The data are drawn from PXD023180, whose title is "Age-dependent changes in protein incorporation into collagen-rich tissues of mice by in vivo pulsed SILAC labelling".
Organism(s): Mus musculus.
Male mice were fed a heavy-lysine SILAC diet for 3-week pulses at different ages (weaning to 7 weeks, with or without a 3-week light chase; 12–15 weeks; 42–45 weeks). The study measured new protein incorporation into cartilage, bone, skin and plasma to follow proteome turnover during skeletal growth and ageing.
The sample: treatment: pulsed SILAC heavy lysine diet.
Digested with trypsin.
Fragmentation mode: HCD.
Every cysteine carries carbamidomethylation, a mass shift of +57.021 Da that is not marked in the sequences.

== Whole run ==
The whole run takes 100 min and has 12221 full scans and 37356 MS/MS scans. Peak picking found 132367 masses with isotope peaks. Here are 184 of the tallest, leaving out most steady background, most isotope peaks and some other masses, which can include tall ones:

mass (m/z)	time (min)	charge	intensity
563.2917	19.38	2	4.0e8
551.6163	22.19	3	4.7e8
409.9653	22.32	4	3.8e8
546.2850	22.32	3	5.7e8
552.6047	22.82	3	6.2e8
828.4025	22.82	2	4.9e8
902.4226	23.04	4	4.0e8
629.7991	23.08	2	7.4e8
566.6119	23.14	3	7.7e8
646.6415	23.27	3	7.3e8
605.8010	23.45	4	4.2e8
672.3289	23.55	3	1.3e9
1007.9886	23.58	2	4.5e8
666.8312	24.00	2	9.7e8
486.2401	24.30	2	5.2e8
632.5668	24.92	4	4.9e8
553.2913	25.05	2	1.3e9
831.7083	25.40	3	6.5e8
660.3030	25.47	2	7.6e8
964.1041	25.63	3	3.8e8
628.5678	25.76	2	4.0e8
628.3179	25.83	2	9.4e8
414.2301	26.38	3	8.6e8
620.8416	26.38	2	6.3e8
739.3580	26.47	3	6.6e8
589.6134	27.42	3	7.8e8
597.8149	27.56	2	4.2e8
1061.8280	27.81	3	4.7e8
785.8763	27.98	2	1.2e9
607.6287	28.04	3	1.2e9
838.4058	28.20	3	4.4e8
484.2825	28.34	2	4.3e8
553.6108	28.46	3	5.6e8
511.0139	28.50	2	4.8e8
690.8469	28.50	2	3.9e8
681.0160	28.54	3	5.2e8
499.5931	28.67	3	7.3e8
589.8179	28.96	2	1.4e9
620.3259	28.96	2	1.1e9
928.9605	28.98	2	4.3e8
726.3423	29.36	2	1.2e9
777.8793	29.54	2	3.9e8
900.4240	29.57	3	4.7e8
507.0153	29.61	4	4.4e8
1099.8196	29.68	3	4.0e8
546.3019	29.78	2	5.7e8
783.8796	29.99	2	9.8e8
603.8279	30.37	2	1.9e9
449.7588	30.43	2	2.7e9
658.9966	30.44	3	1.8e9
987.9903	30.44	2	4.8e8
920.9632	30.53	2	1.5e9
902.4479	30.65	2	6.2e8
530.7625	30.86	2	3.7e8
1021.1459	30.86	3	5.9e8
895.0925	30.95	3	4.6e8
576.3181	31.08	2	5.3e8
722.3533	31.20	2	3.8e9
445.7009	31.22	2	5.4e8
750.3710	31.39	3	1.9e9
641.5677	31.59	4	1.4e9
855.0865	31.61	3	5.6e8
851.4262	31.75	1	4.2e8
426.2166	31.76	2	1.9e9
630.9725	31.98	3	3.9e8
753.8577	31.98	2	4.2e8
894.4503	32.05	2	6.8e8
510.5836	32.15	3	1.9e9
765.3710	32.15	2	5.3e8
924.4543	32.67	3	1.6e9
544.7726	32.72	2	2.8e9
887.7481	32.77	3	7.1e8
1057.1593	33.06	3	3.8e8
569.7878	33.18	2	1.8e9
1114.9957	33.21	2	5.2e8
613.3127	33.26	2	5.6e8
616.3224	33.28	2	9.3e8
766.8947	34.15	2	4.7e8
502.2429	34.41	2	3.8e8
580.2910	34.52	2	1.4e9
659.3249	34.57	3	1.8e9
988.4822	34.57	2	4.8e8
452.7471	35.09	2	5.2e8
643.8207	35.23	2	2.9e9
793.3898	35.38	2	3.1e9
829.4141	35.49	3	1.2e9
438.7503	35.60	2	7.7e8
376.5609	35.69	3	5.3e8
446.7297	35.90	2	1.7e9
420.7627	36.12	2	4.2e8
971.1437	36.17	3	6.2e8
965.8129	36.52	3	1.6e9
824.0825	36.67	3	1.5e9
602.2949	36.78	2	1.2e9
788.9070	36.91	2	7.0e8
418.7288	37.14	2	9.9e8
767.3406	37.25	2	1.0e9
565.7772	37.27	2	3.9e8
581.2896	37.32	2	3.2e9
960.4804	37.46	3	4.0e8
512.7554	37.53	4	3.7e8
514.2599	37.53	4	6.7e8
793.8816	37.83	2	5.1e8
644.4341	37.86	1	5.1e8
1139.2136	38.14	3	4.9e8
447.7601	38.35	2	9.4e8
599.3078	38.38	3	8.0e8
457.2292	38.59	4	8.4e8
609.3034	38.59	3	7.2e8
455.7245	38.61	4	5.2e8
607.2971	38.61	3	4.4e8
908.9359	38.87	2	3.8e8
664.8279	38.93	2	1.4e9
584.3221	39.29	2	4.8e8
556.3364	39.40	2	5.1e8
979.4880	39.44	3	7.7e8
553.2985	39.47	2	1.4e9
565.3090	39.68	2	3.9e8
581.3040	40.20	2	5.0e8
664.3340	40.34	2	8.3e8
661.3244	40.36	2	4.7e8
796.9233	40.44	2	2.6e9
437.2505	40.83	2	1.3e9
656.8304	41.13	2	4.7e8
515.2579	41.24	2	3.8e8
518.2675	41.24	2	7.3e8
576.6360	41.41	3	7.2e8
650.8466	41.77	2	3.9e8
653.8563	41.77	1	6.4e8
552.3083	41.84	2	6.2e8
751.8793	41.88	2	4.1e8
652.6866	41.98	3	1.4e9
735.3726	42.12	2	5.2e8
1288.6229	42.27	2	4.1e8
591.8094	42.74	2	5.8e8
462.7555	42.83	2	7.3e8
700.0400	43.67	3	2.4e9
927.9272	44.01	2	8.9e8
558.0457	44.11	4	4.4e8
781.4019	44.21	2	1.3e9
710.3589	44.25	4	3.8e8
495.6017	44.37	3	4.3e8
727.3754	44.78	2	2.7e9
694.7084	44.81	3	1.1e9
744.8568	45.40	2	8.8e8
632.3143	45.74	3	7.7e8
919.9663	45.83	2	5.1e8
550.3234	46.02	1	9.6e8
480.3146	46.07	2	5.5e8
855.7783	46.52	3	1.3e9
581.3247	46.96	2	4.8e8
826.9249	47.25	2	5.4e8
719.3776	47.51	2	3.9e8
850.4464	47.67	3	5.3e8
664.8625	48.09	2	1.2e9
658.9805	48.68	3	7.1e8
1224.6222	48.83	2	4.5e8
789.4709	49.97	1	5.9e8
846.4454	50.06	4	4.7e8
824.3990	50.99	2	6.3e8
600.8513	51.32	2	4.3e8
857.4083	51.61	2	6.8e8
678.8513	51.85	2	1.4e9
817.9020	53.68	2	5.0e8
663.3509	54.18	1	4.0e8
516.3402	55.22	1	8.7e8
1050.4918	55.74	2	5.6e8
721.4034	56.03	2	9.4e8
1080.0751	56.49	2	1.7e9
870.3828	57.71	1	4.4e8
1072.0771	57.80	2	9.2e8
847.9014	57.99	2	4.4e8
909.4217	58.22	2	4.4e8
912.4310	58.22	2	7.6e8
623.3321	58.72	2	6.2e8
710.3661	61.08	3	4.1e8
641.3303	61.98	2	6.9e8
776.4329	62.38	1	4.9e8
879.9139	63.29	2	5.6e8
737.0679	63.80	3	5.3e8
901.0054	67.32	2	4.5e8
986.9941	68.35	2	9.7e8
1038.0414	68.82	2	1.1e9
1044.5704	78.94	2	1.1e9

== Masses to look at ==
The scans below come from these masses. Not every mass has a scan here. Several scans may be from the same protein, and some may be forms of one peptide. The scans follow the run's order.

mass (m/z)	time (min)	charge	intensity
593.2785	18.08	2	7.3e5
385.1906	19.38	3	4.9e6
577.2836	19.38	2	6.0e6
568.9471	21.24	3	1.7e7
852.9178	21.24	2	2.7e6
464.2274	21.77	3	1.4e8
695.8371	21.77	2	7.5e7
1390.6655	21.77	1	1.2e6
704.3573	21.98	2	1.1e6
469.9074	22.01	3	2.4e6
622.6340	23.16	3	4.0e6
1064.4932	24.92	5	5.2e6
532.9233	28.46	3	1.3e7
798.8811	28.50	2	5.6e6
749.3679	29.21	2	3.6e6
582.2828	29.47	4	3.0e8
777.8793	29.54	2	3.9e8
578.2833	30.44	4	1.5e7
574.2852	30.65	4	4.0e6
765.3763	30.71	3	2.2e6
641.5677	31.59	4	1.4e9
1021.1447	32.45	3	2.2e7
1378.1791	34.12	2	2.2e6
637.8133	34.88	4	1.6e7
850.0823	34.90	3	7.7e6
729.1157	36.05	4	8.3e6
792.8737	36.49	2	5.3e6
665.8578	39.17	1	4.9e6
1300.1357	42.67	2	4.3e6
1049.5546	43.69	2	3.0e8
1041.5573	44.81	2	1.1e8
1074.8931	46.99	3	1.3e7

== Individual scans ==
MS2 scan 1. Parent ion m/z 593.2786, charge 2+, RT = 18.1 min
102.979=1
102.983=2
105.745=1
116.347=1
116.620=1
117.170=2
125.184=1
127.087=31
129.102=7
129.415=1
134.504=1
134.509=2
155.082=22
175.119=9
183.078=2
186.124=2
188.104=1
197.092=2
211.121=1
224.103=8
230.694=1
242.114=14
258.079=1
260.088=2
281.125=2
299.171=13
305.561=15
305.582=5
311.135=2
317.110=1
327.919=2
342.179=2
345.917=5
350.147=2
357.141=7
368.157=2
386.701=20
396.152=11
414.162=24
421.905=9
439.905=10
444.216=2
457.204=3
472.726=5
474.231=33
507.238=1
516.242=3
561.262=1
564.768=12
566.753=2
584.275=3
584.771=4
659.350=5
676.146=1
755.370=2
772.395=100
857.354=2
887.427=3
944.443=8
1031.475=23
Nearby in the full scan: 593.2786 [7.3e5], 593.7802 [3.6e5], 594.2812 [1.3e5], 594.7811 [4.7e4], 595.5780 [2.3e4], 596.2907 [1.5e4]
Peptide matches:
1. GPSGDP[Oxidation]GKP[Oxidation]GER 75%
2. something else 25%
Source protein: Collagen alpha-2(I) chain (Col1a2, Q01149), if the peptide is right
Annotated peaks: 127.087 a2, 155.082 b2, 175.119 y1, 186.124 internal GK, 224.103 b3-H2O, 242.114 b3, 260.088 internal SGD, 281.125 b4-H2O, 299.171 internal P[Oxidation]GK, 357.141 internal PSGD, 386.701 y7^2, 396.152 b5-H2O, 414.162 b5, 444.216 y8^2, 457.204 y4-NH3, 472.726 y9^2, 474.231 y4, 507.238 y10-H2O^2, 516.242 y10^2, 564.768 y11^2, 584.275 p-H2O^2, 584.771 p-NH3^2, 659.350 y6, 755.370 y7-NH3, 772.395 y7, 887.427 y8, 944.443 y9, 1031.475 y10

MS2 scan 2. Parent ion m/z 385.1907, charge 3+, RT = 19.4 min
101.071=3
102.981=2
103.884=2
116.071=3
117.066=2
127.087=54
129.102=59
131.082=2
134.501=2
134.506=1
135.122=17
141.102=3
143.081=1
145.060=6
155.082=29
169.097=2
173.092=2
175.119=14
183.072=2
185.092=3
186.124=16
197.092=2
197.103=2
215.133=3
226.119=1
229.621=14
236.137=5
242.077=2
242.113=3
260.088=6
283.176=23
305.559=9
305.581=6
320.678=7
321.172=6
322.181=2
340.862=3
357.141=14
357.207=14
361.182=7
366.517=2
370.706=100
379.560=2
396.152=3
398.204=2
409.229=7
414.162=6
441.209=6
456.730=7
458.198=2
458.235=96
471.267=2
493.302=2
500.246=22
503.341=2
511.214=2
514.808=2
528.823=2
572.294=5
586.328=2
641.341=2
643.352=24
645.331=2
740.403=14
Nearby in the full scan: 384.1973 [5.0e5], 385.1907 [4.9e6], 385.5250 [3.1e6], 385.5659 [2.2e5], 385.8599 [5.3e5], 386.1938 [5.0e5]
Peptide matches:
1. GPSGDPGKPGER 99%
Source protein: Collagen alpha-2(I) chain (Col1a2, Q01149)
Annotated peaks: 117.066 internal SG-CO, 127.087 a2, 145.060 internal SG, 155.082 b2, 175.119 y1, 185.092 internal PS, 186.124 internal GK, 229.621 y4^2, 242.077 internal SGD-H2O, 242.113 b3, 260.088 internal SGD, 283.176 internal PGK, 322.181 y6^2, 357.141 internal PSGD, 361.182 y3, 370.706 y7^2, 396.152 b5-H2O, 398.204 internal DPGK, 414.162 b5, 441.209 y4-NH3, 456.730 y9^2, 458.235 y4, 500.246 y10^2, 511.214 b6, 586.328 y5, 643.352 y6, 740.403 y7

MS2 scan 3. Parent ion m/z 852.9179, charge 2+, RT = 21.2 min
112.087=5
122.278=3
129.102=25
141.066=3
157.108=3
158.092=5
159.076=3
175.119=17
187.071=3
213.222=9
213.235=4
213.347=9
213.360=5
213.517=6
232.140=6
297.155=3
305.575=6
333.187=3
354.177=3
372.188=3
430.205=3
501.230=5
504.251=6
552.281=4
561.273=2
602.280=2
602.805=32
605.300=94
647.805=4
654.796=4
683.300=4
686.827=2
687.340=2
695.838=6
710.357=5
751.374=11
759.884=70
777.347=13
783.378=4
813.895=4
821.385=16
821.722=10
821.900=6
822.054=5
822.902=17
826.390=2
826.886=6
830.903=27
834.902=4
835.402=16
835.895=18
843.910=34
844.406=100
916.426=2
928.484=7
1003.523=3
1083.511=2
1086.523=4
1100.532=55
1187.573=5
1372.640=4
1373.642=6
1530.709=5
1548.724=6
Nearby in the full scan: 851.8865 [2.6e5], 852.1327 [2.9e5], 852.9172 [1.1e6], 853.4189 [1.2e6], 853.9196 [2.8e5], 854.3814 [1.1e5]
Peptide matches:
1. GEKGETGLRGDTGNTGR 99%
Source protein: Collagen alpha-2(I) chain (Col1a2, Q01149)
Annotated peaks: 112.087 immonium R-NH3, 157.108 y1-H2O, 158.092 y1-NH3, 159.076 a2, 175.119 y1, 187.071 b2, 232.140 y2, 297.155 b3-H2O, 333.187 y3, 354.177 b4-H2O, 372.188 b4, 430.205 y4-NH3, 501.230 b5, 504.251 y5, 552.281 y11^2, 602.280 b6, 602.805 y12^2, 605.300 y6, 686.827 b14^2, 695.838 y14^2, 751.374 y15-NH3^2, 759.884 y15^2, 777.347 y8, 843.910 p-H2O^2, 844.406 p-NH3^2, 916.426 y9-NH3, 928.484 b9, 1083.511 b11-NH3, 1086.523 y11-NH3, 1100.532 b11, 1187.573 y12-NH3, 1372.640 b14, 1373.642 y14-NH3, 1530.709 b16

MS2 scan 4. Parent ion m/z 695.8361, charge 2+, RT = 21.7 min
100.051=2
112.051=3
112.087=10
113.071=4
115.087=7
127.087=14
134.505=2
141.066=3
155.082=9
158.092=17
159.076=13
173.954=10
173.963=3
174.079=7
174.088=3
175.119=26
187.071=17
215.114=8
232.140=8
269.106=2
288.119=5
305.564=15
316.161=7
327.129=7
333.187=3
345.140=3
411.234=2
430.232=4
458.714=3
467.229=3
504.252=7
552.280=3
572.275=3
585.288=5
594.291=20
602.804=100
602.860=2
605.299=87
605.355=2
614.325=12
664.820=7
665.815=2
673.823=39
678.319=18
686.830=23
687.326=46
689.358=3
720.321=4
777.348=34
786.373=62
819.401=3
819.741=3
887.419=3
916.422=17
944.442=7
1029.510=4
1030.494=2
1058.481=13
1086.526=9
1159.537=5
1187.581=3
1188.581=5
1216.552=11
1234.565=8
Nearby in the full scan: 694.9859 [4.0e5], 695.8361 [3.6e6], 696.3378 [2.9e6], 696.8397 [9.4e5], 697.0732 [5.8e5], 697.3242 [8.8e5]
Compared with scan 3, the neutral mass is about 314.16 Da lighter. Recurring here: that scan's y1, y2, y3, y5, y6, y8, y11^2 and y12^2. Shifted by that mass: that scan's b6 to 288.119 (b3 here), b9 to 614.325 (b6 here), b11 to 786.373 (b8 here), b14 to 1058.481 (b11 here), b16 to 1216.552 (b13 here).
Peptide matches:
1. GETGLRGDTGNTGR 99%
Source protein: Collagen alpha-2(I) chain (Col1a2, Q01149)
Annotated peaks: 112.087 immonium R-NH3, 158.092 y1-NH3, 159.076 a2, 175.119 y1, 187.071 b2, 215.114 y2-NH3, 232.140 y2, 288.119 b3, 316.161 y3-NH3, 327.129 b4-H2O, 333.187 y3, 345.140 b4, 458.714 y9-NH3^2, 467.229 y9^2, 504.252 y5, 552.280 y11^2, 594.291 y12-NH3^2, 602.804 y12^2, 605.299 y6, 614.325 b6, 686.830 p-H2O^2, 687.326 p-NH3^2, 720.321 y7, 777.348 y8, 786.373 b8, 887.419 b9, 916.422 y9-NH3, 944.442 b10, 1029.510 y10-NH3, 1030.494 a11, 1058.481 b11, 1086.526 y11-NH3, 1159.537 b12, 1187.581 y12-NH3, 1216.552 b13

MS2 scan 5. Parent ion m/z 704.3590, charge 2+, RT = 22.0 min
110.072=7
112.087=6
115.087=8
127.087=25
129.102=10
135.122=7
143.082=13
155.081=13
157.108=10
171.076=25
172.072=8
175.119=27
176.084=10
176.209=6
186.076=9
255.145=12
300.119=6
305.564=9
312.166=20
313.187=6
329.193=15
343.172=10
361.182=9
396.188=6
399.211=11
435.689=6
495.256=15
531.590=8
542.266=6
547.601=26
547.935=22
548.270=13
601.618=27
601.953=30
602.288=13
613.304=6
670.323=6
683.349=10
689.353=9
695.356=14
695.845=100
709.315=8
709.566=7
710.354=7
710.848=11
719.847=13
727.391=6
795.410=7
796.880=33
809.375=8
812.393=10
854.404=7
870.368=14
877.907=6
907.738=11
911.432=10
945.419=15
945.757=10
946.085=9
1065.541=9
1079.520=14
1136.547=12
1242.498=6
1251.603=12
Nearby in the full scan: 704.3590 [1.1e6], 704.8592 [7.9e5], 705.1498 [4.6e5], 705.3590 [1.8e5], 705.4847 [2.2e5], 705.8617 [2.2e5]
Peptide matches:
1. RGEAGAAGPSGPAGPR 99%
Source protein: Collagen alpha-2(I) chain (Col1a2, Q01149)
Annotated peaks: 112.087 immonium R-NH3, 157.108 y1-H2O, 175.119 y1, 255.145 y2-NH3, 312.166 y3-NH3, 329.193 y3, 343.172 b3, 361.182 y8-NH3^2, 542.266 b6, 613.304 b7, 670.323 b8, 695.356 p-H2O^2, 695.845 p-NH3^2, 795.410 y9, 854.404 b10, 911.432 b11, 1065.541 y13, 1079.520 b13, 1136.547 b14, 1251.603 y15

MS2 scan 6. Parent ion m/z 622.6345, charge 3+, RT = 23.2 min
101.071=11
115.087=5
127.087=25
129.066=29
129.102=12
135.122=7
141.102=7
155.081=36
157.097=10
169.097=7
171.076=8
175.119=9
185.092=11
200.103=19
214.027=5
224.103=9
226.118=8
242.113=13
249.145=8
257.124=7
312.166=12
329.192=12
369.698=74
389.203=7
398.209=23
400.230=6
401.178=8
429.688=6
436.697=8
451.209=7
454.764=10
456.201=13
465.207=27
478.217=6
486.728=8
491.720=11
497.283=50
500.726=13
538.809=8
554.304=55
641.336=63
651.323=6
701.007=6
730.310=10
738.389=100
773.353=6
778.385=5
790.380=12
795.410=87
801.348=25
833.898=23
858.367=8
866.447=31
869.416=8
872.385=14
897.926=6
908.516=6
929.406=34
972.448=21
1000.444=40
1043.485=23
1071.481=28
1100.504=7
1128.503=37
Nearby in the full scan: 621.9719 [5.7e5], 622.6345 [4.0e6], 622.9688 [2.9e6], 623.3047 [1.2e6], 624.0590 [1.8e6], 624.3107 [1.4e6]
Compared with scan 5, this peptide measures about 458.18 Da heavier. Recurring here: that scan's y1, y3 and y9. Shifted by that mass: that scan's b3 to 801.348 (b9 here), b6 to 1000.444 (b12 here), b7 to 1071.481 (b13 here), b8 to 1128.503 (b14 here).
Peptide matches:
1. AGASGDRGEAGAAGPSGPAGPR 99%
Source protein: Collagen alpha-2(I) chain (Col1a2, Q01149)
Annotated peaks: 101.071 a2, 127.087 internal GP-CO, 129.066 b2, 141.102 internal PA-CO, 155.081 internal GP, 157.097 internal PS-CO, 169.097 internal PA, 175.119 y1, 185.092 internal PS, 200.103 b3, 224.103 internal GPS-H2O, 226.118 internal AGP, 242.113 internal GPS, 249.145 y5^2, 257.124 internal GAAG, 312.166 y3-NH3, 329.192 y3, 369.698 y8^2, 389.203 y9-H2O^2, 398.209 y9^2, 400.230 y4, 401.178 b9^2, 436.697 b10^2, 456.201 b11-H2O^2, 465.207 b11^2, 491.720 b12-H2O^2, 497.283 y5, 500.726 b12^2, 554.304 y6, 641.336 y7, 738.389 y8, 773.353 a9, 778.385 y9-NH3, 790.380 y18^2, 795.410 y9, 801.348 b9, 833.898 y19^2, 866.447 y10, 869.416 y20^2, 872.385 b10, 897.926 y21^2, 929.406 b11, 972.448 a12, 1000.444 b12, 1043.485 a13, 1071.481 b13, 1100.504 a14, 1128.503 b14

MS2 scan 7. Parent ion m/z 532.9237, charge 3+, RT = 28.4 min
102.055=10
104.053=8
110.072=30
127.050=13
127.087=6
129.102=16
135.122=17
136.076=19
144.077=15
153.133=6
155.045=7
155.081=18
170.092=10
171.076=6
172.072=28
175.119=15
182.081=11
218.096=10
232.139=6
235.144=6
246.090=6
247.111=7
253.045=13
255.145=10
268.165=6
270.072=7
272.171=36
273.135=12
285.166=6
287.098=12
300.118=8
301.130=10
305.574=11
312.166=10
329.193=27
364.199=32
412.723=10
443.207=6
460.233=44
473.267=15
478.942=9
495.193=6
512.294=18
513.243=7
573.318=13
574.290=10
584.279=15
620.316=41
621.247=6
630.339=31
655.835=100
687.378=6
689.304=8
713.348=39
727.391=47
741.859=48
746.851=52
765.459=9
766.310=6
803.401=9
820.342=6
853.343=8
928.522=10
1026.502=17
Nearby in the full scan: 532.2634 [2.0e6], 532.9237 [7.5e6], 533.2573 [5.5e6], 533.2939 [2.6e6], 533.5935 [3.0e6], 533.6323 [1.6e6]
Peptide matches:
1. NGDAGRP[Oxidation]GEPGLMGPR 99%
Source protein: Collagen alpha-2(I) chain (Col1a2, Q01149)
Annotated peaks: 102.055 immonium E, 104.053 immonium M, 127.087 internal PG-CO, 144.077 a2, 155.045 b2-NH3, 155.081 internal PG, 171.076 internal P[Oxidation]G, 172.072 b2, 175.119 y1, 255.145 y2-NH3, 268.165 internal PGL, 270.072 b3-NH3, 272.171 y2, 285.166 internal AGR, 287.098 b3, 300.118 internal P[Oxidation]GE, 312.166 y3-NH3, 329.193 y3, 364.199 y7^2, 443.207 y4-NH3, 460.233 y4, 573.318 y5, 620.316 y12^2, 630.339 y6, 655.835 y13^2, 713.348 y14^2, 727.391 y7, 741.859 y15^2, 853.343 b9-NH3, 1026.502 y10

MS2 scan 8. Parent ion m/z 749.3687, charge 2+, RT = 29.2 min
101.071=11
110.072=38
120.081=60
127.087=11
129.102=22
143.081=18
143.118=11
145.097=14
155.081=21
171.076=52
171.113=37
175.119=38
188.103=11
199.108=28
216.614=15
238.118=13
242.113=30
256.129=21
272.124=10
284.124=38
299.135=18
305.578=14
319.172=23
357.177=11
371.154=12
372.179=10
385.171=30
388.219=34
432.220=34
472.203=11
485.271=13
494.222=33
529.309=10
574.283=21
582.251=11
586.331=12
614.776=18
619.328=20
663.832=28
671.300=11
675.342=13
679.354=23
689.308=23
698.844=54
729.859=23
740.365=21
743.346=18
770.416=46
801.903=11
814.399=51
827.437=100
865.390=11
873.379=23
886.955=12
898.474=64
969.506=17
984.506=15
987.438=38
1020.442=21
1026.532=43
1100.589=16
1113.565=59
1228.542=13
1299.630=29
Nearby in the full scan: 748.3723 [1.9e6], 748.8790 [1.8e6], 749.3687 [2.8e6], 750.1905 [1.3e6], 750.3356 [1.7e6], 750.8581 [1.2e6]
Peptide matches:
1. TPGESGAAGPSGPIGSR 99%
Source protein: Collagen alpha-2(I) chain (Col1a2, Q01149)
Annotated peaks: 127.087 internal PG-CO, 143.081 internal AA, 155.081 internal PG, 171.113 a2, 175.119 y1, 199.108 b2, 238.118 b3-H2O, 242.113 internal GPS, 256.129 b3, 284.124 internal PGE, 299.135 internal GPSG, 319.172 y3, 357.177 a4, 371.154 internal PGES, 385.171 b4, 472.203 b5, 529.309 y5, 582.251 b7-H2O, 586.331 y6, 671.300 b8, 698.844 y16^2, 740.365 p-H2O^2, 770.416 y8, 827.437 y9, 898.474 y10, 969.506 y11, 1026.532 y12, 1113.565 y13, 1299.630 y15

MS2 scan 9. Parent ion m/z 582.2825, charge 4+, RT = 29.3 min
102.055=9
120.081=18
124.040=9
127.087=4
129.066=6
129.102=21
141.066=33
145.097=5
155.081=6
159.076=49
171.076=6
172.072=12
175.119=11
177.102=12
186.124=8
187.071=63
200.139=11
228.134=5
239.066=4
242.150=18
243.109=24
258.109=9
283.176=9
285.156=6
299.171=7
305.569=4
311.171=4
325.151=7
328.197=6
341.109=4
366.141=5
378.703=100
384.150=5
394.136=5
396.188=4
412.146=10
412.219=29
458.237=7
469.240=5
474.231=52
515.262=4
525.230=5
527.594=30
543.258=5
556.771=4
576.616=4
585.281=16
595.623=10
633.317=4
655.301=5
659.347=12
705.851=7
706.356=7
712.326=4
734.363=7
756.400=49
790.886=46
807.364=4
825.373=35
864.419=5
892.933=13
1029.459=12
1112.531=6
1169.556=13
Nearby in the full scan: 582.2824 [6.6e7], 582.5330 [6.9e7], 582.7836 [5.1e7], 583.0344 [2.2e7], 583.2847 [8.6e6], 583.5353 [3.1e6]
Peptide matches:
1. GEAGNIGFP[Oxidation]GP[Oxidation]KGPSGDPGKP[Oxidation]GER 75%
2. something else 25%
Source protein: Collagen alpha-2(I) chain (Col1a2, Q01149), if the peptide is right
Annotated peaks: 102.055 immonium E, 120.081 immonium F, 127.087 internal GP-CO, 129.066 internal AG, 155.081 internal GP, 159.076 a2, 171.076 internal P[Oxidation]G, 172.072 internal GN, 175.119 y1, 186.124 internal KG, 187.071 b2, 200.139 internal NI-CO, 228.134 internal NI, 242.150 internal P[Oxidation]K, 243.109 internal AGN, 258.109 b3, 283.176 internal KGP, 285.156 internal GNI, 299.171 internal GP[Oxidation]K, 378.703 y7^2, 412.146 b5-NH3, 412.219 internal P[Oxidation]GP[Oxidation]K, 469.240 internal P[Oxidation]GP[Oxidation]KG, 474.231 y4, 525.230 b6-NH3, 527.594 y16^3, 556.771 y11^2, 576.616 y17^3, 585.281 y12^2, 595.623 y18^3, 633.317 y19^3, 659.347 y6, 705.851 y14^2, 706.356 y14^2 M+1, 734.363 y15^2, 756.400 y7, 790.886 y16^2, 825.373 b18-H2O^2, 864.419 y17^2, 892.933 y18^2, 1029.459 b11, 1112.531 y11, 1169.556 y12

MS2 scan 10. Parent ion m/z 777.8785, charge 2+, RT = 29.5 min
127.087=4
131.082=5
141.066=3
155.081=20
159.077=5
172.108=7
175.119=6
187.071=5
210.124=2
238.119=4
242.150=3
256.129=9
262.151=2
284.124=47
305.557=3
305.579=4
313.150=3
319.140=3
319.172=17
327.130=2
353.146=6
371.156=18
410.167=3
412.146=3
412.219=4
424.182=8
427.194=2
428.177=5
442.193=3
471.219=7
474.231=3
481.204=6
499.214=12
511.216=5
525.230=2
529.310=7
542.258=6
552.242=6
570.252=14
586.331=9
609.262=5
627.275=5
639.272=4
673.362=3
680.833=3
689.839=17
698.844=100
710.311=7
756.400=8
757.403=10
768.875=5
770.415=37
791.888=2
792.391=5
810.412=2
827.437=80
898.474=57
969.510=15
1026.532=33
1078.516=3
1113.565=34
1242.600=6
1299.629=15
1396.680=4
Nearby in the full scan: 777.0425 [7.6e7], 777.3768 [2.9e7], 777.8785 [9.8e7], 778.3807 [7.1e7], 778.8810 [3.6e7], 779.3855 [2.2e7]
Compared with scan 8, this peptide measures about 57.02 Da heavier. Shared peaks include that scan's y8, y9, y10, y11, y12, y13, y15 and y16^2. Shifted by that mass: that scan's b2 to 256.129 (b3 here), b3 to 313.150 (b4 here), b4 to 442.193 (b5 here).
Peptide matches:
1. GTPGESGAAGPSGPIGSR 99%
Source protein: Collagen alpha-2(I) chain (Col1a2, Q01149)
Annotated peaks: 127.087 internal PG-CO, 131.082 a2, 141.066 b2-H2O, 155.081 internal PG, 159.077 b2, 175.119 y1, 187.071 internal GE, 238.119 b3-H2O, 256.129 b3, 262.151 y2, 284.124 internal PGE, 313.150 b4, 319.172 y3, 371.156 internal PGES, 424.182 b5-H2O, 428.177 internal PGESG, 442.193 b5, 499.214 internal PGESGA, 511.216 b6-H2O, 529.310 y5, 586.331 y6, 639.272 b8-H2O, 673.362 y7, 689.839 y16-H2O^2, 698.844 y16^2, 710.311 b9-H2O, 768.875 p-H2O^2, 770.415 y8, 810.412 y9-NH3, 827.437 y9, 898.474 y10, 969.510 y11, 1026.532 y12, 1113.565 y13, 1242.600 y14, 1299.629 y15, 1396.680 y16

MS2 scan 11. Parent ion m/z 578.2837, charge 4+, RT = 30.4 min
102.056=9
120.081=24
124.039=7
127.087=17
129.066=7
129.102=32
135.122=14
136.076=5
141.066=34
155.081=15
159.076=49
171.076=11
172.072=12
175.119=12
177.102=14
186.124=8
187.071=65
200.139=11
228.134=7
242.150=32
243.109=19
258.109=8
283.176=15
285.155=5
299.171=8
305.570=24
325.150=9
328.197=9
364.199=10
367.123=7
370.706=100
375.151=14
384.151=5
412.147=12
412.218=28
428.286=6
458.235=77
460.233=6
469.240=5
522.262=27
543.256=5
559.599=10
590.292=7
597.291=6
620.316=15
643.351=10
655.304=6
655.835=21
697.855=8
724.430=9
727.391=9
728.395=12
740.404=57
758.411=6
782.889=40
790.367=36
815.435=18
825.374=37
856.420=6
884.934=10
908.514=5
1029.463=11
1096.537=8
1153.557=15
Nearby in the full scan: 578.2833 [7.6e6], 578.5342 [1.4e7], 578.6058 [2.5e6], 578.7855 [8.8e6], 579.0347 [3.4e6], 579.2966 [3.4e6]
Compared with scan 2, the neutral mass is about 1156.56 Da heavier. Recurring here: that scan's y1, y4, y6, y7 and y7^2.
Peptide matches:
1. GEAGNIGFP[Oxidation]GP[Oxidation]KGPSGDPGKPGER 70%
2. something else 30%
Source protein: Collagen alpha-2(I) chain (Col1a2, Q01149), if the peptide is right
Annotated peaks: 102.056 immonium E, 120.081 immonium F, 127.087 internal GP-CO, 129.066 internal AG, 155.081 internal GP, 159.076 a2, 171.076 internal P[Oxidation]G, 172.072 internal GN, 175.119 y1, 186.124 internal KG, 187.071 b2, 200.139 internal NI-CO, 228.134 internal NI, 242.150 internal P[Oxidation]K, 243.109 internal AGN, 258.109 b3, 283.176 internal KGP, 285.155 y5-NH3^2, 299.171 internal GP[Oxidation]K, 370.706 y7^2, 412.147 b5-NH3, 412.218 internal P[Oxidation]GP[Oxidation]K, 458.235 y4, 469.240 internal P[Oxidation]GP[Oxidation]KG, 522.262 y16^3, 590.292 y18^3, 643.351 y6, 697.855 y14^2, 740.404 y7, 782.889 y16^2, 825.374 b18-H2O^2, 856.420 y17^2, 884.934 y18^2, 1029.463 b11, 1096.537 y11, 1153.557 y12

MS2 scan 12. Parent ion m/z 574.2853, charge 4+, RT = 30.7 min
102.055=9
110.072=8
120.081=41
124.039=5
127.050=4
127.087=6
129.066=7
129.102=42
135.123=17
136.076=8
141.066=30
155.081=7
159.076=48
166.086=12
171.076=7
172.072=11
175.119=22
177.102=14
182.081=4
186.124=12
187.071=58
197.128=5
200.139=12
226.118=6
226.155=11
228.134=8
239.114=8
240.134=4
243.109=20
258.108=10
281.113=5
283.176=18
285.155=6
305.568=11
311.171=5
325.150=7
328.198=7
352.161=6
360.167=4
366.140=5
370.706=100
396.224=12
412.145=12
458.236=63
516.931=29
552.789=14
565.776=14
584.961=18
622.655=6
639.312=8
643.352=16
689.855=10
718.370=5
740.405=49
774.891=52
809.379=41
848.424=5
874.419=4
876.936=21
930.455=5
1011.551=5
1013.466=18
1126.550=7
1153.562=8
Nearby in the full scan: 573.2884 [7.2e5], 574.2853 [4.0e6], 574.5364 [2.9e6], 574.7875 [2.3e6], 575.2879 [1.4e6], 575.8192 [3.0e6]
Compared with scan 2, the neutral mass is about 1140.56 Da heavier. Recurring here: that scan's y1, y4, y6, y7 and y7^2.
Peptide matches:
1. GEAGNIGFP[Oxidation]GPKGPSGDPGKPGER 90%
Source protein: Collagen alpha-2(I) chain (Col1a2, Q01149)
Annotated peaks: 102.055 immonium E, 120.081 immonium F, 127.087 internal GP-CO, 129.066 internal AG, 155.081 internal GP, 159.076 a2, 171.076 internal P[Oxidation]G, 172.072 internal GN, 175.119 y1, 186.124 internal KG, 187.071 b2, 200.139 internal NI-CO, 226.155 internal PK, 228.134 internal NI, 243.109 internal AGN, 258.108 b3, 283.176 internal GPK, 285.155 y5-NH3^2, 370.706 y7^2, 396.224 internal P[Oxidation]GPK, 412.145 b5-NH3, 458.236 y4, 516.931 y16^3, 584.961 y18^3, 622.655 y19^3, 639.312 b14-H2O^2, 643.352 y6, 689.855 y14^2, 718.370 y15^2, 740.405 y7, 774.891 y16^2, 848.424 y17^2, 876.936 y18^2, 1013.466 b11, 1153.562 y12

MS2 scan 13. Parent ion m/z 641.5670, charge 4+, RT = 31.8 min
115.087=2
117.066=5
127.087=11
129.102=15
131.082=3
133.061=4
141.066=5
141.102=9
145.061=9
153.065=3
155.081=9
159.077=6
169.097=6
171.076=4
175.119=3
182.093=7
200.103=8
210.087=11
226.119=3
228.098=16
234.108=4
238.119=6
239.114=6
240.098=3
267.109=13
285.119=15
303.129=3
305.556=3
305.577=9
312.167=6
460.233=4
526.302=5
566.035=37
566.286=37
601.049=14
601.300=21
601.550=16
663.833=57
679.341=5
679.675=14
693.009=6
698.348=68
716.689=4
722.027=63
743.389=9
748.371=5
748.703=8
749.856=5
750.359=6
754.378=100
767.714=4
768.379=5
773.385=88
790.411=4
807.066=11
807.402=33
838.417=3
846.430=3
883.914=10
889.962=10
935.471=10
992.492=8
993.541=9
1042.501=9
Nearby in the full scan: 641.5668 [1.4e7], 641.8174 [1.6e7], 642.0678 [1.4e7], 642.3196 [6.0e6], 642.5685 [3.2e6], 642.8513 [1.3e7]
Peptide matches:
1. GSTGPAGIRGPNGDAGRP[Oxidation]GEP[Oxidation]GLMGPR 60%
2. something else 40%
Source protein: Collagen alpha-2(I) chain (Col1a2, Q01149), if the peptide is right
Annotated peaks: 117.066 a2, 127.087 internal GP-CO, 131.082 internal TG-CO, 141.066 internal TG-H2O, 141.102 internal PA-CO, 145.061 b2, 155.081 internal GP, 159.077 internal TG, 169.097 internal PA, 171.076 internal P[Oxidation]G, 175.119 y1, 226.119 internal GPA, 228.098 b3-H2O, 285.119 b4-H2O, 303.129 b4, 312.167 y3-NH3, 460.233 y4, 663.833 y13^2, 679.341 y20^3, 698.348 y21^3, 722.027 y22^3, 743.389 y7, 749.856 y15^2, 750.359 y15^2 M+1, 754.378 y23^3, 773.385 y24^3, 807.066 y25^3, 883.914 y18^2, 1042.501 y10

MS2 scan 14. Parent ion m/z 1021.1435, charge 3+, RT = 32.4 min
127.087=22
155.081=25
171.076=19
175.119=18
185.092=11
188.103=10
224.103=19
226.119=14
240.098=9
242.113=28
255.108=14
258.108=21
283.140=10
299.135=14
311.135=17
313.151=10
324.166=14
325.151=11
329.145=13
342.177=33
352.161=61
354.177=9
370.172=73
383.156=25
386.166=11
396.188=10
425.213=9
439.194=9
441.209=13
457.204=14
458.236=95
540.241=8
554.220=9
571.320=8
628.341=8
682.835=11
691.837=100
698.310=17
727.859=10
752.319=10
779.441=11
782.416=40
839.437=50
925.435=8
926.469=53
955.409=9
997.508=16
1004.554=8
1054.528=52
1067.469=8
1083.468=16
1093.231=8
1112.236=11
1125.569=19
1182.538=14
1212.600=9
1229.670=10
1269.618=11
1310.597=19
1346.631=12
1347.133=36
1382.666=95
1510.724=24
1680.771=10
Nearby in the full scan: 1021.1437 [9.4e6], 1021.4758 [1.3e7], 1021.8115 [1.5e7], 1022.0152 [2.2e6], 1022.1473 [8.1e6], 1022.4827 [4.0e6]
Peptide matches:
1. GPSGAP[Oxidation]GP[Oxidation]DGNKGEAGAVGAP[Oxidation]GSAGASGPGGLPGER 60%
2. something else 40%
Source protein: Collagen alpha-2(I) chain (Col1a2, Q01149), if the peptide is right
Annotated peaks: 127.087 a2, 155.081 b2, 171.076 internal P[Oxidation]G, 175.119 y1, 185.092 internal PS, 224.103 b3-H2O, 240.098 internal GEA-H2O, 242.113 b3, 258.108 internal GEA, 299.135 b4, 313.151 internal PSGA, 329.145 internal SGAP[Oxidation], 342.177 a5, 352.161 b5-H2O, 370.172 b5, 386.166 internal P[Oxidation]GSAG, 441.209 y4-NH3, 457.204 internal P[Oxidation]GSAGA, 458.236 y4, 540.241 b7, 571.320 y5, 628.341 y6, 682.835 y16-H2O^2, 691.837 y16^2, 782.416 y8, 839.437 y9, 926.469 y10, 997.508 y11, 1054.528 y12, 1067.469 b12, 1125.569 y13, 1212.600 y14, 1269.618 y15, 1346.631 y31^2, 1347.133 y31^2 M+1, 1382.666 y16, 1510.724 y18

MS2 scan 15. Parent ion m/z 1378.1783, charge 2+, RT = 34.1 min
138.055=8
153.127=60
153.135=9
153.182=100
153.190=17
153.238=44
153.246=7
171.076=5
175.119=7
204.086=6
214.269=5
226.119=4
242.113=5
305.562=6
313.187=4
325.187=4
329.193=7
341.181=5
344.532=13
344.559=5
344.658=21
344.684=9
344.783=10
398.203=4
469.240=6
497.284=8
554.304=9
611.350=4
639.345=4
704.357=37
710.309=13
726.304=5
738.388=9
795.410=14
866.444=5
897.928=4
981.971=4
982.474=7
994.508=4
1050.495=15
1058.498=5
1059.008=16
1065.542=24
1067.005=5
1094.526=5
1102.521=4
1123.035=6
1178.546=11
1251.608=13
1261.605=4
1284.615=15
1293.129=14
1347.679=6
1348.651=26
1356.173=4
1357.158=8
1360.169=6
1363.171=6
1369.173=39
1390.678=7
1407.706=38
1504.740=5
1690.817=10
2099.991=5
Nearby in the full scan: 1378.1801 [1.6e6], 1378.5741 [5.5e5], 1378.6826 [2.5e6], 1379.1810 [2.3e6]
Relative to scan 6, the neutral mass is about 889.46 Da heavier. Recurring here: that scan's y1, y3, y5, y6, y8, y9, y10 and y21^2. Shifted by that mass: that scan's b9 to 1690.817 (b20 here).
Peptide matches:
1. GIP[Oxidation]GAVGAPGPAGASGDRGEAGAAGPSGPAGPR 70%
2. something else 30%
Source protein: Collagen alpha-2(I) chain (Col1a2, Q01149), if the peptide is right
Annotated peaks: 171.076 internal P[Oxidation]G, 175.119 y1, 226.119 internal GAP, 242.113 internal P[Oxidation]GA, 313.187 a4, 325.187 internal VGAP, 329.193 y3, 341.181 b4, 398.203 internal P[Oxidation]GAVG, 469.240 internal P[Oxidation]GAVGA, 497.284 y5, 554.304 y6, 611.350 a8, 639.345 b8, 704.357 y16^2, 738.388 y8, 795.410 y9, 866.444 y10, 897.928 y21^2, 981.971 y23^2, 982.474 y23^2 M+1, 994.508 y12, 1050.495 y25-NH3^2, 1059.008 y25^2, 1065.542 y13, 1094.526 y26^2, 1123.035 y27^2, 1251.608 y15, 1284.615 y31-NH3^2, 1293.129 y31^2, 1348.651 b17, 1369.173 p-H2O^2, 1390.678 y16-NH3, 1407.706 y16, 1504.740 b18, 1690.817 b20, 2099.991 y25-NH3

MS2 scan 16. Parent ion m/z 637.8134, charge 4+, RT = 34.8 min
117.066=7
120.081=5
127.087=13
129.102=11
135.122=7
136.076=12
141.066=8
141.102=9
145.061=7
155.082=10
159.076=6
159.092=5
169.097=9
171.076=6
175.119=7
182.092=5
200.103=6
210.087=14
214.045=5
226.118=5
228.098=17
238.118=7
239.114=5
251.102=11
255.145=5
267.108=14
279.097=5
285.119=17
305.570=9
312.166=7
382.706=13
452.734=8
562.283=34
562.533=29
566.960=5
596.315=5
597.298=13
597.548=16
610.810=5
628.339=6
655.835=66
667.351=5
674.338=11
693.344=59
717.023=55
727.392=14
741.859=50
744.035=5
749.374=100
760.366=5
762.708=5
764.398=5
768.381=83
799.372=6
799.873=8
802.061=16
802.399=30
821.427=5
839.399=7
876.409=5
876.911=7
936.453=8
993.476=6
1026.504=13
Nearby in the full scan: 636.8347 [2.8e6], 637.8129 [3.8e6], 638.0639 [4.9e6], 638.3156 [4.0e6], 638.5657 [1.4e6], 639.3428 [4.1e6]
Compared with scan 7, this peptide measures about 951.48 Da heavier. The peaks in common include that scan's y1, y7, y10, y13^2 and y15^2.
Peptide matches:
1. GSTGPAGIRGPN[Deamidated]GDAGRP[Oxidation]GEPGLMGPR 98%
Source protein: Collagen alpha-2(I) chain (Col1a2, Q01149)
Annotated peaks: 117.066 a2, 127.087 internal GP-CO, 141.066 internal TG-H2O, 141.102 internal PA-CO, 145.061 b2, 155.082 internal GP, 159.076 internal TG, 169.097 internal PA, 171.076 internal P[Oxidation]G, 175.119 y1, 226.118 internal GPA, 228.098 b3-H2O, 255.145 y2-NH3, 285.119 b4-H2O, 312.166 y3-NH3, 562.283 b13^2, 655.835 y13^2, 674.338 y20^3, 693.344 y21^3, 717.023 y22^3, 727.392 y7, 741.859 y15^2, 749.374 y23^3, 768.381 y24^3, 799.372 y16^2, 799.873 y16^2 M+1, 802.061 y25^3, 802.399 y25^3 M+1, 876.409 y18^2, 876.911 y18^2 M+1, 1026.504 y10

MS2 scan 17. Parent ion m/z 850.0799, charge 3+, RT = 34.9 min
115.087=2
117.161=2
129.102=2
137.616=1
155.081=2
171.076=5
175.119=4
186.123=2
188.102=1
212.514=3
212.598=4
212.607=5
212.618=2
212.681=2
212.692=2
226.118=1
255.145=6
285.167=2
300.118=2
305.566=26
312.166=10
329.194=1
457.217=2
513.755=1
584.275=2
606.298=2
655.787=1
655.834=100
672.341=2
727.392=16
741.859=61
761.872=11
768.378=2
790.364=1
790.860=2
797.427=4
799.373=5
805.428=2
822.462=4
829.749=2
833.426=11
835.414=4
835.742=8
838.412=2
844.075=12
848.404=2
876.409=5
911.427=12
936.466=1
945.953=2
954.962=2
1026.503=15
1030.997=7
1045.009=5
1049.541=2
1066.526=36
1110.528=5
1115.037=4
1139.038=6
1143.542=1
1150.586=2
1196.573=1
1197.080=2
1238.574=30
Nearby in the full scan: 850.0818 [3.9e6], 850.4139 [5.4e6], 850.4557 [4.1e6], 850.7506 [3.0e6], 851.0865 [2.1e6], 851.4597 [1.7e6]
The same neutral mass as scan 16, in a different charge state and at about the same time. Shared peaks include scan 16's y1, y7, y10, y13^2, y15^2, y16^2, y18^2 and y24^3.
Peptide matches:
1. GSTGPAGIRGPN[Deamidated]GDAGRP[Oxidation]GEPGLMGPR 90%
Source protein: Collagen alpha-2(I) chain (Col1a2, Q01149)
Annotated peaks: 155.081 internal GP, 171.076 internal P[Oxidation]G, 175.119 y1, 226.118 internal GPA, 255.145 y2-NH3, 285.167 internal AGR, 300.118 internal P[Oxidation]GE, 312.166 y3-NH3, 329.194 y3, 513.755 y10^2, 655.834 y13^2, 727.392 y7, 741.859 y15^2, 761.872 b17^2, 768.378 y24^3, 790.364 y16-H2O^2, 790.860 y16-NH3^2, 797.427 b9, 799.373 y16^2, 844.075 p-H2O^3, 876.409 y18^2, 911.427 b20^2, 945.953 y19-NH3^2, 1026.503 y10, 1030.997 y21-NH3^2, 1045.009 b23^2, 1066.526 b12, 1110.528 b24^2, 1115.037 y23-NH3^2, 1139.038 b25^2, 1238.574 b14

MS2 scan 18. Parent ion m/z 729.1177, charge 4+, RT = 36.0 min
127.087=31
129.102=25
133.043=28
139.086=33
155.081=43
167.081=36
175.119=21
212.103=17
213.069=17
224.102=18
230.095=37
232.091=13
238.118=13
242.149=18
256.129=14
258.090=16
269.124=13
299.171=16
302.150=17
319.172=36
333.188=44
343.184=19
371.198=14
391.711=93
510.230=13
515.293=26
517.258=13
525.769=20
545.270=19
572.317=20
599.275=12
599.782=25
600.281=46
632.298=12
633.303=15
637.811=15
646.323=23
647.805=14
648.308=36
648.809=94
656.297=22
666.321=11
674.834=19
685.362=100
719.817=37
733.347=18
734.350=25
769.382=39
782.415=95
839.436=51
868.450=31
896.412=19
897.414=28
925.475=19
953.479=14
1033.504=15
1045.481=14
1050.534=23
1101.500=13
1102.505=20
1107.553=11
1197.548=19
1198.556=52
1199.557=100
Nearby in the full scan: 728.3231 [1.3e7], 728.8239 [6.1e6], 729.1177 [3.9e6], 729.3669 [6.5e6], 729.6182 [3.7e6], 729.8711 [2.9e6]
Peptide matches:
1. GP[Oxidation]KGENGIVGPTGSVGAAGPSGPNGPP[Oxidation]GPVGSR 60%
2. something else 40%
Source protein: Collagen alpha-2(I) chain (Col1a2, Q01149), if the peptide is right
Annotated peaks: 127.087 internal GP-CO, 155.081 internal GP, 175.119 y1, 212.103 internal PN, 238.118 internal GPT-H2O, 242.149 internal P[Oxidation]K, 256.129 internal GPT, 269.124 internal GPN, 299.171 b3, 319.172 y3, 343.184 y7^2, 391.711 y8^2, 510.230 internal PSGPNG, 515.293 y5, 517.258 y11-NH3^2, 525.769 y11^2, 545.270 y12-H2O^2, 572.317 y6, 599.275 b6, 637.811 y14-NH3^2, 646.323 y14^2, 656.297 b7, 666.321 y15-NH3^2, 674.834 y15^2, 685.362 y7, 769.382 b8, 782.415 y8, 839.436 y9, 868.450 b9, 925.475 b10, 953.479 y10, 1033.504 y11-NH3, 1050.534 y11, 1107.553 y12

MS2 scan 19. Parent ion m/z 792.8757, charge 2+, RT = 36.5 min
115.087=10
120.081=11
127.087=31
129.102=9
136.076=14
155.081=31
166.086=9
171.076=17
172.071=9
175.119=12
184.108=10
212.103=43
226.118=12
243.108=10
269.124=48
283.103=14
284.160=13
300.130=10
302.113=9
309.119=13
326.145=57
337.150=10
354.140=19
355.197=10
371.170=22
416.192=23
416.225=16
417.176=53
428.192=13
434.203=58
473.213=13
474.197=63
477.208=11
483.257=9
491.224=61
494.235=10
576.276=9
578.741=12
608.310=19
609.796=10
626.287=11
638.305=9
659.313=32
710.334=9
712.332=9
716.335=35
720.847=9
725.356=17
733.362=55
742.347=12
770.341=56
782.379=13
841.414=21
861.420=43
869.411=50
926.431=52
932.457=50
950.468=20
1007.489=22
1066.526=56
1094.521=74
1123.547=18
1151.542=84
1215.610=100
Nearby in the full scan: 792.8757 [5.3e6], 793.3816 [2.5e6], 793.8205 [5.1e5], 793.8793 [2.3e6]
Peptide matches:
1. GSPGERGEVGPAGPNGF 99%
Source protein: Collagen alpha-2(I) chain (Col1a2, Q01149)
Annotated peaks: 120.081 immonium F, 127.087 internal PG-CO, 155.081 internal PG, 166.086 y1, 172.071 internal NG, 184.108 internal PN-CO, 212.103 internal PN, 226.118 internal GPA, 269.124 internal GPN, 326.145 internal GPNG, 337.150 y3, 416.192 y4-H2O, 417.176 y4-NH3, 434.203 y4, 474.197 y5-NH3, 491.224 y5, 494.235 internal PAGPNG, 576.276 b13^2, 626.287 internal PGERGE, 659.313 y7, 710.334 b16^2, 712.332 y15-NH3^2, 716.335 y8, 720.847 y15^2, 742.347 a8, 770.341 b8, 841.414 a9, 869.411 b9, 926.431 b10, 1066.526 a12, 1094.521 b12, 1123.547 a13, 1151.542 b13

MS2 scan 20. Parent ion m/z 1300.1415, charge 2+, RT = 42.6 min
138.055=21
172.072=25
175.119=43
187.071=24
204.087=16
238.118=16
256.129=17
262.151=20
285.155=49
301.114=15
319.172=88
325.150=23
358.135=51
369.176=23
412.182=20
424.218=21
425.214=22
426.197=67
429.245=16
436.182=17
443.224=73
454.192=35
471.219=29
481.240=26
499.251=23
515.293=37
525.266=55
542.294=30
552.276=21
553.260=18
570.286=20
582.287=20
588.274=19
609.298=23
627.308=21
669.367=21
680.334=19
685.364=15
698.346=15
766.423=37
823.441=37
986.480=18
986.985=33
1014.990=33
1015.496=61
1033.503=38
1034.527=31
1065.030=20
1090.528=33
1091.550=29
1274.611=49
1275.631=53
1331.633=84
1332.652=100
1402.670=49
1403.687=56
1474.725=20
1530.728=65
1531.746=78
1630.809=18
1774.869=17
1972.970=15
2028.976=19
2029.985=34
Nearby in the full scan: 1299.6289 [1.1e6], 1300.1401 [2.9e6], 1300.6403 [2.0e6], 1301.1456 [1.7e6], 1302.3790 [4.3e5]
Peptide matches:
1. GENGIVGPTGSVGAAGPSGPNGPPGPVGSR 99%
Source protein: Collagen alpha-2(I) chain (Col1a2, Q01149)
Annotated peaks: 172.072 internal NG, 175.119 y1, 187.071 b2, 238.118 internal GPT-H2O, 256.129 internal GPT, 262.151 y2, 285.155 internal NGI, 301.114 b3, 319.172 y3, 358.135 b4, 443.224 a5, 454.192 b5-NH3, 471.219 b5, 499.251 internal PTGSVG, 515.293 y5, 542.294 a6, 552.276 b6-H2O, 553.260 b6-NH3, 570.286 b6, 609.298 b7-H2O, 627.308 b7, 669.367 y7, 766.423 y8, 823.441 y9, 986.985 y23^2, 1015.496 y24^2, 1034.527 y11, 1065.030 y25^2, 1091.550 y12, 1275.631 y14, 1332.652 y15, 1403.687 y16, 1474.725 y17, 1531.746 y18, 1630.809 y19, 1774.869 y21, 1972.970 y23, 2029.985 y24

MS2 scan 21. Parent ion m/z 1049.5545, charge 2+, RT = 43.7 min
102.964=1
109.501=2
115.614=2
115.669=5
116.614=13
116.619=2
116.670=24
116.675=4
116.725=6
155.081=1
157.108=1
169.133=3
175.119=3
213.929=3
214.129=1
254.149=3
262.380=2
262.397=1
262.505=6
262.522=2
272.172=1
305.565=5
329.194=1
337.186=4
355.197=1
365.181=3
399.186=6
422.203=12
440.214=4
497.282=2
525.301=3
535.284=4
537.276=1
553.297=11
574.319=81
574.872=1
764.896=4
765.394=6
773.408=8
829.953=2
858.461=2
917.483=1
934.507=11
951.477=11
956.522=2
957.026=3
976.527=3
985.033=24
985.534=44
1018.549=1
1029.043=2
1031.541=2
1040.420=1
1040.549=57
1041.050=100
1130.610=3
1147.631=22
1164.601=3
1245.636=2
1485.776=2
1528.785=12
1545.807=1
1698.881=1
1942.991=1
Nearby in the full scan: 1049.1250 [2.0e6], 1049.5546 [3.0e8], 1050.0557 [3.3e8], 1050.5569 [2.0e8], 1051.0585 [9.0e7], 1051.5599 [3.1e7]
Peptide matches:
1. EGPVGLP[Oxidation]GIDGRP[Oxidation]GPIGPAGPR 70%
2. something else 30%
Source protein: Collagen alpha-2(I) chain (Col1a2, Q01149), if the peptide is right
Annotated peaks: 155.081 internal GP, 157.108 y1-H2O, 175.119 y1, 214.129 internal GR, 254.149 internal GPV, 272.172 y2, 329.194 y3, 365.181 b4-H2O, 399.186 internal P[Oxidation]GID, 422.203 b5-H2O, 440.214 b5, 497.282 y5, 525.301 a6, 535.284 b6-H2O, 537.276 y6-NH3, 553.297 b6, 574.319 y12^2, 764.896 y16-NH3^2, 765.394 y16-NH3^2 M+1, 773.408 y16^2, 829.953 y17^2, 858.461 y18^2, 917.483 y10-NH3, 934.507 y10, 951.477 b10, 956.522 y20^2, 957.026 y20^2 M+1, 976.527 y21-NH3^2, 985.033 y21^2, 985.534 y21^2 M+1, 1040.549 p-H2O^2, 1041.050 p-NH3^2, 1130.610 y12-NH3, 1147.631 y12, 1164.601 b12, 1245.636 y13-NH3, 1528.785 y16-NH3, 1545.807 y16, 1698.881 b18

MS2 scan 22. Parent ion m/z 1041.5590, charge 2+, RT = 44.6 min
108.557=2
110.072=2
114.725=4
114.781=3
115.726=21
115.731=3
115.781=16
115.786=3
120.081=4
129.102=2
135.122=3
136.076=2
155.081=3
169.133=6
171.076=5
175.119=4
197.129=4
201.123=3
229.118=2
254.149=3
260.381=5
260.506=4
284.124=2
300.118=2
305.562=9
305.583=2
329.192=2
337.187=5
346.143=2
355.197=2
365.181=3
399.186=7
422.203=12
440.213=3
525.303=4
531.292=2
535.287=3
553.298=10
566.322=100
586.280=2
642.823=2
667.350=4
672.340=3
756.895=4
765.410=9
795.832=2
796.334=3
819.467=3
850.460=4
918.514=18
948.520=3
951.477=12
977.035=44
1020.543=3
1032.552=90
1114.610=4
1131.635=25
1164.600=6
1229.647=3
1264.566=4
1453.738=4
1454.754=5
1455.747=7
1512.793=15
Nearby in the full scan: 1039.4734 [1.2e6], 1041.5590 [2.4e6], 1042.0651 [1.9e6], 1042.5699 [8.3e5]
Peptide matches:
1. EGPVGLP[Oxidation]GIDGRPGPIGPAGPR 40%
2. something else 60%
Source protein: Collagen alpha-2(I) chain (Col1a2, Q01149), if the peptide is right
Annotated peaks: 155.081 internal GP, 169.133 internal PV-CO, 171.076 internal P[Oxidation]G, 175.119 y1, 197.129 internal PV, 201.123 internal ID-CO, 229.118 internal ID, 254.149 internal GPV, 284.124 b3, 329.192 y3, 365.181 b4-H2O, 399.186 internal P[Oxidation]GID, 422.203 b5-H2O, 440.213 b5, 525.303 a6, 535.287 b6-H2O, 553.298 b6, 566.322 y12^2, 756.895 y16-NH3^2, 765.410 y16^2, 850.460 y18^2, 918.514 y10, 948.520 y20^2, 951.477 b10, 977.035 y21^2, 1032.552 p-H2O^2, 1114.610 y12-NH3, 1131.635 y12, 1164.600 b12, 1229.647 y13-NH3, 1512.793 y16-NH3

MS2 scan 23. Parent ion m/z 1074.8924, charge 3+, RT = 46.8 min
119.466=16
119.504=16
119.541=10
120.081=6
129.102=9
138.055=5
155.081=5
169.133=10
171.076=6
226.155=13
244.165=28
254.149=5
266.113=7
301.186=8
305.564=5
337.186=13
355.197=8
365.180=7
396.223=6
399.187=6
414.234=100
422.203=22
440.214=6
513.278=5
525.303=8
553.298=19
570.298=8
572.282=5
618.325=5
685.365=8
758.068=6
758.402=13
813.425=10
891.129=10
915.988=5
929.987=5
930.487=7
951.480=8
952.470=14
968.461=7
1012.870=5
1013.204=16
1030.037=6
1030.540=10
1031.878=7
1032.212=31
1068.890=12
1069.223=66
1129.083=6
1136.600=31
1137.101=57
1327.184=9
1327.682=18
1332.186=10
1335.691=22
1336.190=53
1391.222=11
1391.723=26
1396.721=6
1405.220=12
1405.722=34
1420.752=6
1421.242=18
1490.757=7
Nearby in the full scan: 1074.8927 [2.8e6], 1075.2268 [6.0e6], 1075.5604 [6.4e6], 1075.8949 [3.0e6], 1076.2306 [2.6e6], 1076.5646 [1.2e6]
Peptide matches:
1. EGPVGLP[Oxidation]GIDGRPGPIGPAGPRGEAGNIGFP[Oxidation]GPK 35%
2. something else 65%
Source protein: Collagen alpha-2(I) chain (Col1a2, Q01149), if the peptide is right
Annotated peaks: 120.081 immonium F, 129.102 y1-H2O, 155.081 internal GP, 171.076 internal P[Oxidation]G, 226.155 y2-H2O, 244.165 y2, 254.149 internal GPV, 266.113 b3-H2O, 301.186 y3, 365.180 b4-H2O, 396.223 y4-H2O, 399.187 internal P[Oxidation]GID, 414.234 y4, 422.203 b5-H2O, 440.214 b5, 525.303 a6, 553.298 b6, 618.325 y6, 951.480 b10, 1012.870 y32^3, 1013.204 y32^3 M+1, 1030.037 y22^2, 1030.540 y22^2 M+1, 1031.878 y33^3, 1068.890 p-H2O^3, 1069.223 p-NH3^3, 1136.600 y24^2, 1137.101 y24^2 M+1, 1327.184 y28-NH3^2, 1327.682 y28-NH3^2 M+1, 1335.691 y28^2, 1336.190 y28^2 M+1, 1396.721 b30-NH3^2, 1405.220 b30^2, 1405.722 b30^2 M+1, 1420.752 y30^2, 1421.242 y30^2 M+1

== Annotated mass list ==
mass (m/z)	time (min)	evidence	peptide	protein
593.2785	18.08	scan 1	GPSGDP[Oxidation]GKP[Oxidation]GER (uncertain)	Col1a2, if the peptide is right
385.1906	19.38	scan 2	GPSGDPGKPGER	Col1a2
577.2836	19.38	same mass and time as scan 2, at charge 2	GPSGDPGKPGER	Col1a2
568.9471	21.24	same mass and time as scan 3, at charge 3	GEKGETGLRGDTGNTGR	Col1a2
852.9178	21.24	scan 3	GEKGETGLRGDTGNTGR	Col1a2
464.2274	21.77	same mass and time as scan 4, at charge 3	GETGLRGDTGNTGR	Col1a2
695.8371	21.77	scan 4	GETGLRGDTGNTGR	Col1a2
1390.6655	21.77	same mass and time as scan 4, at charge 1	GETGLRGDTGNTGR	Col1a2
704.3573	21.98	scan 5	RGEAGAAGPSGPAGPR	Col1a2
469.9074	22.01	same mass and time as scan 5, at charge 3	RGEAGAAGPSGPAGPR	Col1a2
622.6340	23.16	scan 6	AGASGDRGEAGAAGPSGPAGPR	Col1a2
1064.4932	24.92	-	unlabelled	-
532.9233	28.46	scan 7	NGDAGRP[Oxidation]GEPGLMGPR	Col1a2
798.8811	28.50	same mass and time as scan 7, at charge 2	NGDAGRP[Oxidation]GEPGLMGPR	Col1a2
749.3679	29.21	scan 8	TPGESGAAGPSGPIGSR	Col1a2
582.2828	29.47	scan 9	GEAGNIGFP[Oxidation]GP[Oxidation]KGPSGDPGKP[Oxidation]GER (uncertain)	Col1a2, if the peptide is right
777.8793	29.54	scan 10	GTPGESGAAGPSGPIGSR	Col1a2
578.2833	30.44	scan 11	GEAGNIGFP[Oxidation]GP[Oxidation]KGPSGDPGKPGER (uncertain)	Col1a2, if the peptide is right
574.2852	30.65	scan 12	GEAGNIGFP[Oxidation]GPKGPSGDPGKPGER	Col1a2
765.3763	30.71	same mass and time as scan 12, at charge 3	GEAGNIGFP[Oxidation]GPKGPSGDPGKPGER	Col1a2
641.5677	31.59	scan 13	GSTGPAGIRGPNGDAGRP[Oxidation]GEP[Oxidation]GLMGPR (uncertain)	Col1a2, if the peptide is right
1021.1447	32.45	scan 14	GPSGAP[Oxidation]GP[Oxidation]DGNKGEAGAVGAP[Oxidation]GSAGASGPGGLPGER (uncertain)	Col1a2, if the peptide is right
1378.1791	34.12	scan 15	GIP[Oxidation]GAVGAPGPAGASGDRGEAGAAGPSGPAGPR (uncertain)	Col1a2, if the peptide is right
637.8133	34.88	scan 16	GSTGPAGIRGPN[Deamidated]GDAGRP[Oxidation]GEPGLMGPR	Col1a2
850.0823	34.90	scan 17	GSTGPAGIRGPN[Deamidated]GDAGRP[Oxidation]GEPGLMGPR	Col1a2
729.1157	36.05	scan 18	GP[Oxidation]KGENGIVGPTGSVGAAGPSGPNGPP[Oxidation]GPVGSR (uncertain)	Col1a2, if the peptide is right
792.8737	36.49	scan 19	GSPGERGEVGPAGPNGF	Col1a2
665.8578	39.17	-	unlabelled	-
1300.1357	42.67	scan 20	GENGIVGPTGSVGAAGPSGPNGPPGPVGSR	Col1a2
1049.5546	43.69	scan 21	EGPVGLP[Oxidation]GIDGRP[Oxidation]GPIGPAGPR (uncertain)	Col1a2, if the peptide is right
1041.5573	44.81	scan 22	EGPVGLP[Oxidation]GIDGRPGPIGPAGPR (only a guess)	Col1a2, if the peptide is right
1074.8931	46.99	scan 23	EGPVGLP[Oxidation]GIDGRPGPIGPAGPRGEAGNIGFP[Oxidation]GPK (only a guess)	Col1a2, if the peptide is right

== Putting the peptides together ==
- Scans 2, 3, 4, 5, 6, 7, 8, 10, 12, 16, 17, 19 and 20: 12 peptides of Collagen alpha-2(I) chain (Col1a2, Q01149). These scans cover residues 430-456, 493-516, 598-615, 661-677, 693-731 and 754-783 of its 1372 residues. Scans 1, 9, 11, 13, 14, 15, 18, 21, 22 and 23 may belong here too.